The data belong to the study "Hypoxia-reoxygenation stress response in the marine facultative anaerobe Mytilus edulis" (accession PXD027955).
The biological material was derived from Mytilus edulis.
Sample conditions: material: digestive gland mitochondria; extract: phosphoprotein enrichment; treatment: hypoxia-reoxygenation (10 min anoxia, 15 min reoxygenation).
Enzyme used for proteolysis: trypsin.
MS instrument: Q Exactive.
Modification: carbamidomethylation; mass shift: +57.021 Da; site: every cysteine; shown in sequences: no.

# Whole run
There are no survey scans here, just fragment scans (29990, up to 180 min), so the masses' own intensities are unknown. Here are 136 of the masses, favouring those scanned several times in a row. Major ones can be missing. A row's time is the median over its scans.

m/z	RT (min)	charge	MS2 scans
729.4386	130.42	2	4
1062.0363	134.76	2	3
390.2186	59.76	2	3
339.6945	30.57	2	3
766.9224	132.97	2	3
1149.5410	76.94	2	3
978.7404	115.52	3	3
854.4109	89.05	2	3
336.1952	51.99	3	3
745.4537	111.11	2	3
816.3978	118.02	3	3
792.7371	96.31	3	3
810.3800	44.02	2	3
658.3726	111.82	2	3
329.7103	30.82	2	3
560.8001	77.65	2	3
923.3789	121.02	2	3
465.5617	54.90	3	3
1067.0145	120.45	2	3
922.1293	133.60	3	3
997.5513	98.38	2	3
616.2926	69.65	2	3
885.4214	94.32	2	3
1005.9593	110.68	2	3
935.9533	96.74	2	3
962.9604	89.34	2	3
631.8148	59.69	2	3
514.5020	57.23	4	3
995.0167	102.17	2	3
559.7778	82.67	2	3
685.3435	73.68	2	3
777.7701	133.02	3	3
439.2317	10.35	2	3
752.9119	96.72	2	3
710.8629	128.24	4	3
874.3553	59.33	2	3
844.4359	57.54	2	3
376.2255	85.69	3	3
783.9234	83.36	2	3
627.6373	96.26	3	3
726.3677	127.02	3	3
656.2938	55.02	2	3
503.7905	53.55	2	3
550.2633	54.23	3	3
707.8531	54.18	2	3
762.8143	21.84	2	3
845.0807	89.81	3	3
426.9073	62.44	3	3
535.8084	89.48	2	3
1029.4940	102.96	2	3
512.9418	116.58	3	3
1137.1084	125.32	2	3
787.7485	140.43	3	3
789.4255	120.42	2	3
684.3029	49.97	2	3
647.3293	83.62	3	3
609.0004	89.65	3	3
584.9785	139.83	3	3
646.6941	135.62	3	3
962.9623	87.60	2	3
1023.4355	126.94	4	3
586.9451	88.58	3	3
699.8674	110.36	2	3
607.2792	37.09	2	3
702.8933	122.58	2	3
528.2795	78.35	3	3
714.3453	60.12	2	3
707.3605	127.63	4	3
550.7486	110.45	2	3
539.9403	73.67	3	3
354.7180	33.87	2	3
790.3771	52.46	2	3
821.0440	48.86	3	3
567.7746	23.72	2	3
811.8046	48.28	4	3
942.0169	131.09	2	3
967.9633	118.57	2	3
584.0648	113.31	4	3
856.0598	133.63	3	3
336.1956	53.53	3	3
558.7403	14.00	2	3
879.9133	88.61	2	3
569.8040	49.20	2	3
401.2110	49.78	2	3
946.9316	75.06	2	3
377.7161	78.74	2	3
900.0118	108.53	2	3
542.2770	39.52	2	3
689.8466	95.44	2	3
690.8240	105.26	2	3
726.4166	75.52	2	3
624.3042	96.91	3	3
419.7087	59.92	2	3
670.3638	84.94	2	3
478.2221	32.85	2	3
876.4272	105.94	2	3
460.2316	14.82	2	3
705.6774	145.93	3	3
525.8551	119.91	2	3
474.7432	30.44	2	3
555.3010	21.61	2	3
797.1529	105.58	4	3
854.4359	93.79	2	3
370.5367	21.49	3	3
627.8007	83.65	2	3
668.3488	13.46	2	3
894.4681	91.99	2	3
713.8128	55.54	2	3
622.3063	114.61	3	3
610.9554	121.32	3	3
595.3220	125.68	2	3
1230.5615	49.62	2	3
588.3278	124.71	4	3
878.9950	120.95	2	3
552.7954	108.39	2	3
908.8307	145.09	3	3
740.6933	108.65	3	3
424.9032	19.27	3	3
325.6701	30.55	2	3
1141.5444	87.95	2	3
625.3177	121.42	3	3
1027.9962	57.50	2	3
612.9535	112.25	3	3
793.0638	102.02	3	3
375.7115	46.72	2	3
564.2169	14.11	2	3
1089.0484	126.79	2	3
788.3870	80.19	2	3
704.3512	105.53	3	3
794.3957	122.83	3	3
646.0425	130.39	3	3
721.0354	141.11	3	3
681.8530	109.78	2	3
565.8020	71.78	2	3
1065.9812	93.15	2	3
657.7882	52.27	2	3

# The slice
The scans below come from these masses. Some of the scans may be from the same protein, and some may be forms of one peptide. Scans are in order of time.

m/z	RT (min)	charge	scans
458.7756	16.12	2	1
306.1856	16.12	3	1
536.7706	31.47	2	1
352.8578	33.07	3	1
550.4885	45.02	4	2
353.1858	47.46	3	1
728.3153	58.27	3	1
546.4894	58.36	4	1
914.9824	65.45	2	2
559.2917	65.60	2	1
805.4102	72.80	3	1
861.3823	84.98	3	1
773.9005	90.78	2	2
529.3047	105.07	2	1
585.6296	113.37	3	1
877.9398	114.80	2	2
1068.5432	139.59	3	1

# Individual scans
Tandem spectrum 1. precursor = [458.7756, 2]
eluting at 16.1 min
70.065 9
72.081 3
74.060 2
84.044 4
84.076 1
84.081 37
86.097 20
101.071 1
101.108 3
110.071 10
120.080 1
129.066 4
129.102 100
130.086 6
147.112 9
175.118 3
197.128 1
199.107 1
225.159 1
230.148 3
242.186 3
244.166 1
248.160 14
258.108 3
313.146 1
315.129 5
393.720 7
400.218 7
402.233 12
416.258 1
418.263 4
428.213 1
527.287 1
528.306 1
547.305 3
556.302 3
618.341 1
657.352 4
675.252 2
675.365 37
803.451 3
Plausible peptides:
1) LKGAEGITK - secure
Labelled peaks: 147.112 is y1, 248.160 is y2, 418.263 is y4, 547.305 is y5, 618.341 is y6, 675.365 is y7, 803.451 is y8, 402.233 is y8++, 242.186 is b2, 556.302 is b6, 129.102 is y1-H2O, 130.086 is y1-NH3, 230.148 is y2-H2O, 657.352 is y7-H2O, 393.720 is y8-NH3++, 225.159 is b2-NH3, 258.108 is int. GAE, 315.129 is int. GAEG, 74.060 is T immonium, 84.044 is E-H2O immonium, 84.081 is K-NH3 immonium, 86.097 is L/I immonium, 101.108 is K immonium

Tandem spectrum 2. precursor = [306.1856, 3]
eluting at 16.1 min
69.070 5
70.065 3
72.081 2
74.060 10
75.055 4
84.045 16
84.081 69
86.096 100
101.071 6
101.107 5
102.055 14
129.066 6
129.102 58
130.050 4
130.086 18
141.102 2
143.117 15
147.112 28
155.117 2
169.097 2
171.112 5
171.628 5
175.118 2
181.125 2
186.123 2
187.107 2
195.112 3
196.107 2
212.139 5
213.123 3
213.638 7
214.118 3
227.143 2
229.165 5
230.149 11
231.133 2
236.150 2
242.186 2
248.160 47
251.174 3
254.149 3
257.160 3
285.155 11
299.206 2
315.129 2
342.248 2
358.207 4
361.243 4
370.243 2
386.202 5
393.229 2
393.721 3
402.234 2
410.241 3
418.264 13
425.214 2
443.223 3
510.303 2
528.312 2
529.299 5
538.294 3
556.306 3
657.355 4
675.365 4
The same neutral mass as scan 1, at another charge and at about the same time. Recurring here: scan 1's b2, b6, y1, y2, y4, y7 and y8++.
Plausible peptides:
1) LKGAEGITK - secure
Labelled peaks: 147.112 is y1, 74.060 is y1++, 248.160 is y2, 361.243 is y3, 181.125 is y3++, 418.264 is y4, 675.365 is y7, 402.234 is y8++, 242.186 is b2, 299.206 is b3, 370.243 is b4, 556.306 is b6, 129.102 is y1-H2O, 130.086 is y1-NH3, 230.149 is y2-H2O, 231.133 is y2-NH3, 529.299 is y5-H2O, 657.355 is y7-H2O, 393.229 is y8-H2O++, 393.721 is y8-NH3++, 141.102 is b3-H2O++, 538.294 is b6-H2O, 342.248 is a4, 528.312 is a6, 101.071 is int. GA-CO, 129.066 is int. GA, 143.117 is int. GI-CO, 171.112 is int. GI, 186.123 is int. KG, 257.160 is int. KGA, 315.129 is int. GAEG, 386.202 is int. KGAE, 84.045 is E-H2O immonium, 84.081 is K-NH3 immonium, 86.096 is L/I immonium, 101.107 is K immonium, 102.055 is E immonium

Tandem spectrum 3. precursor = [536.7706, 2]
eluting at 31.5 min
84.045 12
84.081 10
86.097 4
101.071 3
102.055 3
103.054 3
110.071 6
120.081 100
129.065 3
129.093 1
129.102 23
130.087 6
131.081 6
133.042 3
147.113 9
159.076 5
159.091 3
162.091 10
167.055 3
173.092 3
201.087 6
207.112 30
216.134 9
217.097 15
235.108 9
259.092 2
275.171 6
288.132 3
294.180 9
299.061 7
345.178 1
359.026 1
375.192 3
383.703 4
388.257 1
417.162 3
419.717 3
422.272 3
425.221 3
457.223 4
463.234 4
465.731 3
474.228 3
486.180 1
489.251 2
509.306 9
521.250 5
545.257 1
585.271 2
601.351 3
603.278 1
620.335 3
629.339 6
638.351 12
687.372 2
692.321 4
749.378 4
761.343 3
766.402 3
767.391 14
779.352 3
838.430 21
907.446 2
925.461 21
Plausible peptides:
1) FSAEESKFK - secure
Labelled peaks: 147.113 is y1, 294.180 is y2, 422.272 is y3, 509.306 is y4, 638.351 is y5, 767.391 is y6, 838.430 is y7, 419.717 is y7++, 925.461 is y8, 463.234 is y8++, 235.108 is b2, 779.352 is b7, 129.102 is y1-H2O, 130.087 is y1-NH3, 620.335 is y5-H2O, 749.378 is y6-H2O, 375.192 is y6-H2O++, 907.446 is y8-H2O, 217.097 is b2-H2O, 288.132 is b3-H2O, 761.343 is b7-H2O, 207.112 is a2, 131.081 is int. SA-CO, 159.076 is int. SA, 173.092 is int. AE-CO, 201.087 is int. AE, 216.134 is int. SK, 259.092 is int. EE, 345.178 is int. ESK, 417.162 is int. SAEE, 84.045 is E-H2O immonium, 84.081 is K-NH3 immonium, 102.055 is E immonium, 120.081 is F immonium

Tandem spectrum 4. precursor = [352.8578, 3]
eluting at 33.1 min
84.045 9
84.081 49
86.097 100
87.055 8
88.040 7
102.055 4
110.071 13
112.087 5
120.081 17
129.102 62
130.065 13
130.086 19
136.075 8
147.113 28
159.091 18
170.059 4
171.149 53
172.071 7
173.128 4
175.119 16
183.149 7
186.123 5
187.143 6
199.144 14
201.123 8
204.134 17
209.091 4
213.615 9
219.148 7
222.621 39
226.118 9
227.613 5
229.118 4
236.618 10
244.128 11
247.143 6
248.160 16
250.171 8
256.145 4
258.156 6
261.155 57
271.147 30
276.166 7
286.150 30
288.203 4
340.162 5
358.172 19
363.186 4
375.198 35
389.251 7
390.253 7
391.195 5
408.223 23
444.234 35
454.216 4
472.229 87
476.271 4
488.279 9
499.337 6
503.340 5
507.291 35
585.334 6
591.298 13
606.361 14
Plausible peptides:
1) REWPINGGK - secure
Labelled peaks: 147.113 is y1, 204.134 is y2, 261.155 is y3, 375.198 is y4, 488.279 is y5, 585.334 is y6, 286.150 is b2, 472.229 is b3, 236.618 is b3++, 129.102 is y1-H2O, 130.086 is y1-NH3, 186.123 is y2-H2O, 244.128 is y3-NH3, 358.172 is y4-NH3, 454.216 is b3-H2O, 227.613 is b3-H2O++, 258.156 is a2, 444.234 is a3, 172.071 is int. NG, 84.045 is E-H2O immonium, 84.081 is K-NH3 immonium, 86.097 is L/I immonium, 87.055 is N immonium, 102.055 is E immonium, 112.087 is R-NH3 immonium, 159.091 is W immonium

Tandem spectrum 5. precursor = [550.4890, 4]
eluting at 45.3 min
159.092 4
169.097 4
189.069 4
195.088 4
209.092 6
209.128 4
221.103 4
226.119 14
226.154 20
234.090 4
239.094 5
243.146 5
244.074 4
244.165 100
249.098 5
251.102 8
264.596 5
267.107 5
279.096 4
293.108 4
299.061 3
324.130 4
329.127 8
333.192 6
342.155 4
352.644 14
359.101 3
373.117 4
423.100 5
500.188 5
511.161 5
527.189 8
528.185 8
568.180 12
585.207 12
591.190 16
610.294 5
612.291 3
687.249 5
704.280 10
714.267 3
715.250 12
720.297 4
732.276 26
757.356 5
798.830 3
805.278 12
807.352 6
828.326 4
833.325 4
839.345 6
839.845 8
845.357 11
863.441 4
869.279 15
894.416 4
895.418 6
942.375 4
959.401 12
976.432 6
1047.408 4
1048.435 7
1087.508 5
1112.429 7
Plausible peptides:
1) CTEHGFINKPACM[+15.9949]DYDPK - probable
Labelled peaks: 244.165 is y2, 1112.429 is y9, 528.185 is b4, 264.596 is b4++, 585.207 is b5, 293.108 is b5++, 732.276 is b6, 845.357 is b7, 959.401 is b8, 1087.508 is b9, 839.345 is b14++, 226.154 is y2-H2O, 1048.435 is y9-CH4SO, 244.074 is b2-H2O, 373.117 is b3-H2O, 714.267 is b6-H2O, 942.375 is b8-NH3, 234.090 is a2, 500.188 is a4, 704.280 is a6, 169.097 is int. PA, 195.088 is int. HG, 243.146 is int. NK, 249.098 is int. EH-H2O, 251.102 is int. DY-CO, 267.107 is int. EH, 279.096 is int. DY, 324.130 is int. EHG, 329.127 is int. PAC, 342.155 is int. HGF, 423.100 is int. CM[+15.9949]D, 591.190 is int. PACM[+15.9949]D, 839.845 is b14++ 13C

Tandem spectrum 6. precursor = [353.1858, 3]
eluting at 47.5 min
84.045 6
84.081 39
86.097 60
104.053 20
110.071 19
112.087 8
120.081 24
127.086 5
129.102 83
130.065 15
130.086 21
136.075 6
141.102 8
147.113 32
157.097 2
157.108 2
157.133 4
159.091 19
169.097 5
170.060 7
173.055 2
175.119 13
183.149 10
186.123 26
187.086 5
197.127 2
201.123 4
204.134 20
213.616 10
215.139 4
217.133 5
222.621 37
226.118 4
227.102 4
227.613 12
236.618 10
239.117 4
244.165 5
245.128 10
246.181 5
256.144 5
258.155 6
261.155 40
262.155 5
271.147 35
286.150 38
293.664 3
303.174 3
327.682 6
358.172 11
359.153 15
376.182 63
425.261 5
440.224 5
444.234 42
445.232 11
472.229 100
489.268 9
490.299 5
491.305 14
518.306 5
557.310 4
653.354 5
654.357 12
Compared with scan 4, this peptide measures about 0.98 Da heavier. The peaks in common include that scan's b2, b3, b3++, y1, y2 and y3. Shifted by that mass: that scan's y4 to 376.182, y5 to 489.268.
Plausible peptides:
1) REWPIN[+0.9840]GGK - secure
Labelled peaks: 147.113 is y1, 204.134 is y2, 261.155 is y3, 376.182 is y4, 489.268 is y5, 293.664 is y6++, 286.150 is b2, 472.229 is b3, 236.618 is b3++, 129.102 is y1-H2O, 130.086 is y1-NH3, 186.123 is y2-H2O, 358.172 is y4-H2O, 359.153 is y4-NH3, 227.613 is b3-H2O++, 258.155 is a2, 444.234 is a3, 173.055 is int. N[+0.9840]G, 84.045 is E-H2O immonium, 84.081 is K-NH3 immonium, 86.097 is L/I immonium, 112.087 is R-NH3 immonium, 159.091 is W immonium

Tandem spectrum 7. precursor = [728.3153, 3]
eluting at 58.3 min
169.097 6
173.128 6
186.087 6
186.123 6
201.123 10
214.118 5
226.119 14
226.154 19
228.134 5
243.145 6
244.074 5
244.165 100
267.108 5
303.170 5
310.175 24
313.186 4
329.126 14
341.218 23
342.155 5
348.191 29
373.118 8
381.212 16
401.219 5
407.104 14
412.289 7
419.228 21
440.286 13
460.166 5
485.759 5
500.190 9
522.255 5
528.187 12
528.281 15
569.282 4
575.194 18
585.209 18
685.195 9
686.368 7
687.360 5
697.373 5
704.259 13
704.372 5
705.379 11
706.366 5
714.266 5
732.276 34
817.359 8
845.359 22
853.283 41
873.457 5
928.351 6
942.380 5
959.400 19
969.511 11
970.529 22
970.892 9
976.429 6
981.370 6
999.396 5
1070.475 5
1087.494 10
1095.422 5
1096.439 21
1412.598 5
Compared with scan 5, this peptide measures about 16.00 Da lighter. Recurring here: that scan's b4, b5, b6, b7, b8, b9 and y2. Moved by the same mass: scan 5's y9 to 1096.439.
Plausible peptides:
1) CTEHGFINKPACMDYDPK - secure
Labelled peaks: 244.165 is y2, 522.255 is y4, 928.351 is y7, 999.396 is y8, 1096.439 is y9, 528.187 is b4, 585.209 is b5, 732.276 is b6, 845.359 is b7, 959.400 is b8, 1087.494 is b9, 226.154 is y2-H2O, 981.370 is y8-H2O, 244.074 is b2-H2O, 373.118 is b3-H2O, 714.266 is b6-H2O, 942.380 is b8-NH3, 1070.475 is b9-NH3, 500.190 is a4, 817.359 is a7, 329.126 is int. PAC, 342.155 is int. HGF, 407.104 is int. CMD, 460.166 is int. PACM, 575.194 is int. PACMD

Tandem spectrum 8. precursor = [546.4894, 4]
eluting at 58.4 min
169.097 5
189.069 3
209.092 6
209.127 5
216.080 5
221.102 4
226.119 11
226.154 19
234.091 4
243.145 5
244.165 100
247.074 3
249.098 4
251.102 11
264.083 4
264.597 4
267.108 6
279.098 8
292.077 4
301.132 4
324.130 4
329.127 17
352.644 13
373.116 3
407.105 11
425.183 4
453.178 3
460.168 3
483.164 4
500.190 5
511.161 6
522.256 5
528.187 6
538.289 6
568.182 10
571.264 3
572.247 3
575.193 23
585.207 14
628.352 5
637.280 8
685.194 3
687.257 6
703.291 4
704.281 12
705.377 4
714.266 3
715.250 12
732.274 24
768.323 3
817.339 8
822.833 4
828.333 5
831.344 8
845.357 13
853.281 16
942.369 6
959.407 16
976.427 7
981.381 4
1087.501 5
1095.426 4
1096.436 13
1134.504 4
The same neutral mass as scan 7, in a different charge state and at about the same time. Recurring here: scan 7's b5, b6, b7, b8, b9, y2, y4 and y9.
Plausible peptides:
1) CTEHGFINKPACMDYDPK - secure
Labelled peaks: 244.165 is y2, 522.256 is y4, 637.280 is y5, 768.323 is y6, 1096.436 is y9, 528.187 is b4, 264.597 is b4++, 585.207 is b5, 732.274 is b6, 845.357 is b7, 959.407 is b8, 1087.501 is b9, 831.344 is b14++, 226.154 is y2-H2O, 981.381 is y8-H2O, 373.116 is b3-H2O, 714.266 is b6-H2O, 942.369 is b8-NH3, 822.833 is b14-NH3++, 234.091 is a2, 500.190 is a4, 704.281 is a6, 169.097 is int. PA, 243.145 is int. NK, 247.074 is int. MD, 249.098 is int. EH-H2O, 251.102 is int. DY-CO, 264.083 is int. CM-CO, 267.108 is int. EH, 279.098 is int. DY, 292.077 is int. CM, 324.130 is int. EHG, 329.127 is int. PAC, 407.105 is int. CMD, 460.168 is int. PACM, 575.193 is int. PACMD

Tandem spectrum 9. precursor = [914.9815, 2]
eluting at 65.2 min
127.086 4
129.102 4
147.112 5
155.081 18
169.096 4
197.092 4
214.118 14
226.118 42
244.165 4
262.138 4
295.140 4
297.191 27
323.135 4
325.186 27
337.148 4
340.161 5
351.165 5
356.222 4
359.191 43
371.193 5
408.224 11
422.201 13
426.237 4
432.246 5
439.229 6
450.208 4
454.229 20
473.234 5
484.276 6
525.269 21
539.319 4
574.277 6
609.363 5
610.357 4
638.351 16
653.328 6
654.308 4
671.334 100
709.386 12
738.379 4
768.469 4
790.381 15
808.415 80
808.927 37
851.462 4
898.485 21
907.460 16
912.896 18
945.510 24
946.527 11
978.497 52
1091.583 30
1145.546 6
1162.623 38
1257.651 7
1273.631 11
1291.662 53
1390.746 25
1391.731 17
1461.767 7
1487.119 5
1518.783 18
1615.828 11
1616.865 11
Plausible peptides:
1) VNPGAVEAIAVHPTNPDK - secure
Labelled peaks: 147.112 is y1, 262.138 is y2, 359.191 is y3, 473.234 is y4, 574.277 is y5, 671.334 is y6, 907.460 is y8, 978.497 is y9, 1091.583 is y10, 1162.623 is y11, 1291.662 is y12, 1461.767 is y14, 1518.783 is y15, 1615.828 is y16, 808.415 is y16++, 214.118 is b2, 439.229 is b5, 738.379 is b8, 851.462 is b9, 129.102 is y1-H2O, 653.328 is y6-H2O, 654.308 is y6-NH3, 790.381 is y7-H2O, 197.092 is b2-NH3, 351.165 is b4-NH3, 422.201 is b5-NH3, 127.086 is int. PG-CO, 155.081 is int. PG, 226.118 is int. PGA, 325.186 is int. PGAV, 340.161 is int. NPGA, 371.193 is int. AVEA, 450.208 is int. HPTN, 454.229 is int. PGAVE, 525.269 is int. PGAVEA

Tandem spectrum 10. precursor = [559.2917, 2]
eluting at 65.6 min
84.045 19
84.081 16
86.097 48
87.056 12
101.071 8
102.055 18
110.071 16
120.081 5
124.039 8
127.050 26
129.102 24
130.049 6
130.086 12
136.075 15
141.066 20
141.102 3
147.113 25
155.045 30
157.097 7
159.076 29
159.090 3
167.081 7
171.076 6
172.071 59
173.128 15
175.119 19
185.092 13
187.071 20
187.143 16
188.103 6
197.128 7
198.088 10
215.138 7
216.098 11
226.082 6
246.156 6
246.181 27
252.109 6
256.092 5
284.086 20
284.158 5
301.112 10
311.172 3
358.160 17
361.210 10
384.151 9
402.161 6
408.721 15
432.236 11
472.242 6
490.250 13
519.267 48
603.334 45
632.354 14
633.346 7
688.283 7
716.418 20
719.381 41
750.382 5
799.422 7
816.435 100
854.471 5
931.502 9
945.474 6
Plausible peptides:
1) GENTILEDVK - secure
Labelled peaks: 147.113 is y1, 246.181 is y2, 361.210 is y3, 490.250 is y4, 603.334 is y5, 716.418 is y6, 931.502 is y8, 187.071 is b2, 301.112 is b3, 402.161 is b4, 129.102 is y1-H2O, 130.086 is y1-NH3, 472.242 is y4-H2O, 284.086 is b3-NH3, 384.151 is b4-H2O, 159.076 is a2, 358.160 is int. LED, 84.045 is E-H2O immonium, 84.081 is K-NH3 immonium, 86.097 is L/I immonium, 87.056 is N immonium, 102.055 is E immonium

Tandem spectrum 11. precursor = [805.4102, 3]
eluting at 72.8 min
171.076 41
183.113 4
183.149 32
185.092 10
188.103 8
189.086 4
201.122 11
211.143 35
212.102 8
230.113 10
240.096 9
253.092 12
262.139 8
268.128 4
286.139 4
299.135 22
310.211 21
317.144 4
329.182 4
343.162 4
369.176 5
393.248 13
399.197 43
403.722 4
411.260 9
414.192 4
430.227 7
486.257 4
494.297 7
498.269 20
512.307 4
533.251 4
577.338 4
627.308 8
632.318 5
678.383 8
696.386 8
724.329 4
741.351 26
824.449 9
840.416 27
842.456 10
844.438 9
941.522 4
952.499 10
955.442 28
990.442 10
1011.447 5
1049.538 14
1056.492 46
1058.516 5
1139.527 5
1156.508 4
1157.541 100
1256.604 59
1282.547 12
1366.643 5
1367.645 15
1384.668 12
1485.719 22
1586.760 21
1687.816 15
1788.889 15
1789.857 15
Plausible peptides:
1) STQPIVTTTTQVTTDVNEVHDK - secure
Labelled peaks: 262.139 is y2, 399.197 is y3, 498.269 is y4, 627.308 is y5, 741.351 is y6, 840.416 is y7, 955.442 is y8, 1056.492 is y9, 1157.541 is y10, 1256.604 is y11, 1384.668 is y12, 1485.719 is y13, 1586.760 is y14, 1687.816 is y15, 1049.538 is y19++, 189.086 is b2, 317.144 is b3, 414.192 is b4, 724.329 is y6-NH3, 1139.527 is y10-H2O, 1366.643 is y12-H2O, 1367.645 is y12-NH3, 171.076 is b2-H2O, 299.135 is b3-H2O, 183.113 is int. VT-H2O, 183.149 is int. PI-CO, 201.122 is int. VT, 211.143 is int. PI, 212.102 is int. TQ-H2O, 230.113 is int. TQ, 253.092 is int. HD, 310.211 is int. PIV, 329.182 is int. TQV, 343.162 is int. VNE, 411.260 is int. PIVT, 430.227 is int. TTQV, 512.307 is int. PIVTT

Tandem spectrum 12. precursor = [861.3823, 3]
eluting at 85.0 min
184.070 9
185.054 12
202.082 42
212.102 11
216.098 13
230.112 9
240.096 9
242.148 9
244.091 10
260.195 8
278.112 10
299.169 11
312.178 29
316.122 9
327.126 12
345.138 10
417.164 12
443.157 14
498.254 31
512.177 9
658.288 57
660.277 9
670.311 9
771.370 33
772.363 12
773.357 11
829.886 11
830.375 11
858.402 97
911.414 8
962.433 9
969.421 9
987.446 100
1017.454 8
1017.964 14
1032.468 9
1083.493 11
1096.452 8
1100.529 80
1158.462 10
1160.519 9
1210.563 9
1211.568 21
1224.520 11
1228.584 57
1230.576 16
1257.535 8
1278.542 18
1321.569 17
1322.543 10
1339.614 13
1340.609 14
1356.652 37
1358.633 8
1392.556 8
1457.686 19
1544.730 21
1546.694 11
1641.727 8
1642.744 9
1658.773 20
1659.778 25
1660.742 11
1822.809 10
Plausible peptides:
1) NSNTDQTYNSTQQLESLCWHR - secure
Labelled peaks: 312.178 is y2, 498.254 is y3, 658.288 is y4, 771.370 is y5, 858.402 is y6, 987.446 is y7, 1100.529 is y8, 1228.584 is y9, 1356.652 is y10, 1457.686 is y11, 1544.730 is y12, 1658.773 is y13, 829.886 is y13++, 911.414 is y14++, 1083.493 is y17++, 202.082 is b2, 316.122 is b3, 969.421 is y7-H2O, 1210.563 is y9-H2O, 1211.568 is y9-NH3, 1339.614 is y10-NH3, 670.311 is y10-NH3++, 1641.727 is y13-NH3, 1017.454 is y16-NH3++, 184.070 is b2-H2O, 185.054 is b2-NH3, 212.102 is int. QT-H2O, 216.098 is int. NT, 230.112 is int. QT, 242.148 is int. QL, 244.091 is int. DQ, 278.112 is int. YN, 345.138 is int. TDQ, 1017.964 is y16-NH3++ 13C, 1340.609 is y10-NH3 13C, 1642.744 is y13-NH3 13C, 1659.778 is y13 13C

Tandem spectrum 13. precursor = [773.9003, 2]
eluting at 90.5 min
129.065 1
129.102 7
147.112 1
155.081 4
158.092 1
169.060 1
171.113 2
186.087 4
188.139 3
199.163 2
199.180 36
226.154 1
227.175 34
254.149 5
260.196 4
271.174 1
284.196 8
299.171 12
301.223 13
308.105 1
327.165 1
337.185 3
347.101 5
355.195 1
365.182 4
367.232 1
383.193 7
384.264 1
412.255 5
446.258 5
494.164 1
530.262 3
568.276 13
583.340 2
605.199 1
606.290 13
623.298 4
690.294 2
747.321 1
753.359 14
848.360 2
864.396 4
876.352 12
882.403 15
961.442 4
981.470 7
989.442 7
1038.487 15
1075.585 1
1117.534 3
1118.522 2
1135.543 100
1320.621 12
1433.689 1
Plausible peptides:
1) ILGQPGVEFCGELK - secure
Labelled peaks: 147.112 is y1, 260.196 is y2, 446.258 is y4, 606.290 is y5, 753.359 is y6, 882.403 is y7, 981.470 is y8, 1038.487 is y9, 1135.543 is y10, 568.276 is y10++, 1320.621 is y12, 227.175 is b2, 284.196 is b3, 412.255 is b4, 129.102 is y1-H2O, 864.396 is y7-H2O, 1117.534 is y10-H2O, 1118.522 is y10-NH3, 623.298 is y11-H2O++, 199.180 is a2, 155.081 is int. PG, 158.092 is int. GQ-CO, 171.113 is int. LG, 186.087 is int. GQ, 254.149 is int. PGV, 299.171 is int. LGQ, 308.105 is int. FC, 347.101 is int. CGE, 383.193 is int. PGVE, 530.262 is int. PGVEF, 690.294 is int. PGVEFC

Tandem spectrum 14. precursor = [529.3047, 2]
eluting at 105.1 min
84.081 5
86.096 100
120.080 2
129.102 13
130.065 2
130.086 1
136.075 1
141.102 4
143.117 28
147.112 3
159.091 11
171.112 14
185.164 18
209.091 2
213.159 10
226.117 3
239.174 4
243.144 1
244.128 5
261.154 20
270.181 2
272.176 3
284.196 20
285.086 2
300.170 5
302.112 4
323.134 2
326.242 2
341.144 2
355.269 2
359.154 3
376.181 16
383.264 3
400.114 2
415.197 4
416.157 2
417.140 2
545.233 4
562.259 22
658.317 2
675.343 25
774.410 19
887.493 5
Plausible peptides:
1) GLIVLWDNK - secure
Labelled peaks: 147.112 is y1, 261.154 is y2, 376.181 is y3, 562.259 is y4, 675.343 is y5, 774.410 is y6, 887.493 is y7, 171.112 is b2, 284.196 is b3, 383.264 is b4, 129.102 is y1-H2O, 130.086 is y1-NH3, 243.144 is y2-H2O, 244.128 is y2-NH3, 359.154 is y3-NH3, 545.233 is y4-NH3, 658.317 is y5-NH3, 143.117 is a2, 355.269 is a4, 185.164 is int. IV-CO, 213.159 is int. IV, 272.176 is int. LW-CO, 300.170 is int. LW, 302.112 is int. WD, 326.242 is int. LIV, 415.197 is int. LWD, 416.157 is int. WDN, 84.081 is K-NH3 immonium, 86.096 is L/I immonium, 159.091 is W immonium

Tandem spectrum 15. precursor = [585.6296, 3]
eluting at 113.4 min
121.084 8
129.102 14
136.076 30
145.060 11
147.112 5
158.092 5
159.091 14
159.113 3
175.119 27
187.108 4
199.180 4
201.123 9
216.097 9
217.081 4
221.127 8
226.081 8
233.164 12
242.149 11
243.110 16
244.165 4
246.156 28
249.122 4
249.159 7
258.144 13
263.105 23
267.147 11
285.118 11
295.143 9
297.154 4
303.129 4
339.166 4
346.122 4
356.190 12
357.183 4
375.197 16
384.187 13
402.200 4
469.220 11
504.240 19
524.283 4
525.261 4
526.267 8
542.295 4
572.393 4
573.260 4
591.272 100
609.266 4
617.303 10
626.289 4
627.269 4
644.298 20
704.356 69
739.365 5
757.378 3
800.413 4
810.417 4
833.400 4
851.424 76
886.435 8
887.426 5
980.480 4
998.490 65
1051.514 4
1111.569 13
Plausible peptides:
1) SGASVNQLFFLSEEAR - secure
Labelled peaks: 175.119 is y1, 246.156 is y2, 375.197 is y3, 504.240 is y4, 591.272 is y5, 704.356 is y6, 851.424 is y7, 998.490 is y8, 1111.569 is y9, 145.060 is b2, 216.097 is b3, 303.129 is b4, 402.200 is b5, 644.298 is b7, 757.378 is b8, 1051.514 is b10, 158.092 is y1-NH3, 357.183 is y3-H2O, 573.260 is y5-H2O, 980.480 is y8-H2O, 285.118 is b4-H2O, 384.187 is b5-H2O, 626.289 is b7-H2O, 627.269 is b7-NH3, 739.365 is b8-H2O, 886.435 is b9-H2O, 887.426 is b9-NH3, 159.113 is int. SV-CO, 187.108 is int. SV, 201.123 is int. LS, 217.081 is int. SE, 242.149 is int. QL, 243.110 is int. NQ, 258.144 is int. ASV, 267.147 is int. FF-CO, 295.143 is int. FF, 346.122 is int. SEE, 356.190 is int. NQL

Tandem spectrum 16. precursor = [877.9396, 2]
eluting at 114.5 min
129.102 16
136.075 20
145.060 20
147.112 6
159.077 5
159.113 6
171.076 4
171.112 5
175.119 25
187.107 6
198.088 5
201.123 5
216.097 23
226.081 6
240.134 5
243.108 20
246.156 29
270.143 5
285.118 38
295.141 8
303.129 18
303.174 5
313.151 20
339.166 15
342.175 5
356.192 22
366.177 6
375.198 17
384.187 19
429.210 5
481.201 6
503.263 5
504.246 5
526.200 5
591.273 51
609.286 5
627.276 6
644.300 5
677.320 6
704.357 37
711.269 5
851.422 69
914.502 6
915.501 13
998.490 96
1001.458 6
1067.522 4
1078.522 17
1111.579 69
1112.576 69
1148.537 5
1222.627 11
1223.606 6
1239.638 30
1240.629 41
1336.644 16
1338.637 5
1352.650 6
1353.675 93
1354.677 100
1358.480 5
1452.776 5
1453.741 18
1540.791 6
The same neutral mass as scan 15, in a different charge state. The peaks in common include that scan's y2, y3, y4, y5, y6, y7, y8 and y9.
Plausible peptides:
1) SGASVNQLFFLSEEAR - secure
Labelled peaks: 175.119 is y1, 246.156 is y2, 375.198 is y3, 504.246 is y4, 591.273 is y5, 704.357 is y6, 851.422 is y7, 998.490 is y8, 1111.579 is y9, 1239.638 is y10, 1353.675 is y11, 145.060 is b2, 216.097 is b3, 303.129 is b4, 644.300 is b7, 1336.644 is y11-NH3, 198.088 is b3-H2O, 285.118 is b4-H2O, 384.187 is b5-H2O, 627.276 is b7-NH3, 159.077 is int. AS, 159.113 is int. SV-CO, 187.107 is int. SV, 201.123 is int. LS, 243.108 is int. NQ, 342.175 is int. VNQ, 356.192 is int. NQL, 429.210 is int. SVNQ, 503.263 is int. NQLF, 1112.576 is y9 13C, 1354.677 is y11 13C

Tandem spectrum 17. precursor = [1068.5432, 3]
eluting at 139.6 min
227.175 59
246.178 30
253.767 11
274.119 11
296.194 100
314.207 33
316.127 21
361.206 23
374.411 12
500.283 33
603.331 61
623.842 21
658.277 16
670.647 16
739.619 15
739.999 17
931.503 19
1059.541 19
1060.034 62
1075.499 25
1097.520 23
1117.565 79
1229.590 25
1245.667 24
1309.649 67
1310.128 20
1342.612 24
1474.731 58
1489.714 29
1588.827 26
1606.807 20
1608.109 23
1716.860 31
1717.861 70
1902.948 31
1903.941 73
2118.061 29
Compared with scan 10, this peptide measures about 2086.04 Da heavier. The peaks in common include scan 10's y2, y3, y5 and y8.
Plausible peptides:
1) LISLCGDNTITLWEINDKGENTILEDVK - probable
Labelled peaks: 246.178 is y2, 361.206 is y3, 603.331 is y5, 931.503 is y8, 1117.565 is y10, 1245.667 is y11, 1474.731 is y13, 1716.860 is y15, 1902.948 is y16, 227.175 is b2, 314.207 is b3, 296.194 is b3-H2O, 274.119 is int. LC, 316.127 is int. WE

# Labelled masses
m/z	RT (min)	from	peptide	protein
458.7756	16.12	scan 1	LKGAEGITK	LLGL (A0A8S3PRL2)
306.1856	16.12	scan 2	LKGAEGITK	LLGL (A0A8S3PRL2)
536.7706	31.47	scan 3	FSAEESKFK	LLGL (A0A8S3PRL2)
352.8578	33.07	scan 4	REWPINGGK	LLGL (A0A8S3PRL2)
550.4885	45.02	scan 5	CTEHGFINKPACM[+15.9949]DYDPK	LLGL (A0A8S3PRL2)
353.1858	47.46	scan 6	REWPIN[+0.9840]GGK	LLGL (A0A8S3PRL2)
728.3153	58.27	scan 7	CTEHGFINKPACMDYDPK	LLGL (A0A8S3PRL2)
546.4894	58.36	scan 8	CTEHGFINKPACMDYDPK	LLGL (A0A8S3PRL2)
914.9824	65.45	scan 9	VNPGAVEAIAVHPTNPDK	LLGL (A0A8S3PRL2)
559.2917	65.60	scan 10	GENTILEDVK	LLGL (A0A8S3PRL2)
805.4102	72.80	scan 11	STQPIVTTTTQVTTDVNEVHDK	a variant or close relative of LLGL (A0A8S3PRL2)
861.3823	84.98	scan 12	NSNTDQTYNSTQQLESLCWHR	LLGL (A0A8S3PRL2)
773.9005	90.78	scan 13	ILGQPGVEFCGELK	LLGL (A0A8S3PRL2)
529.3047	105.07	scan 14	GLIVLWDNK	LLGL (A0A8S3PRL2)
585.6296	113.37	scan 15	SGASVNQLFFLSEEAR	LLGL (A0A8S3PRL2)
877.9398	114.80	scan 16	SGASVNQLFFLSEEAR	LLGL (A0A8S3PRL2)
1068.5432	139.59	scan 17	LISLCGDNTITLWEINDKGENTILEDVK	LLGL (A0A8S3PRL2)

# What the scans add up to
- Scans 1, 2, 3, 4, 5, 6, 7, 8, 9, 10, 11, 12, 13, 14, 15, 16 and 17: 12 peptides of LLGL (MEDL_1869, A0A8S3PRL2) or of its close relatives.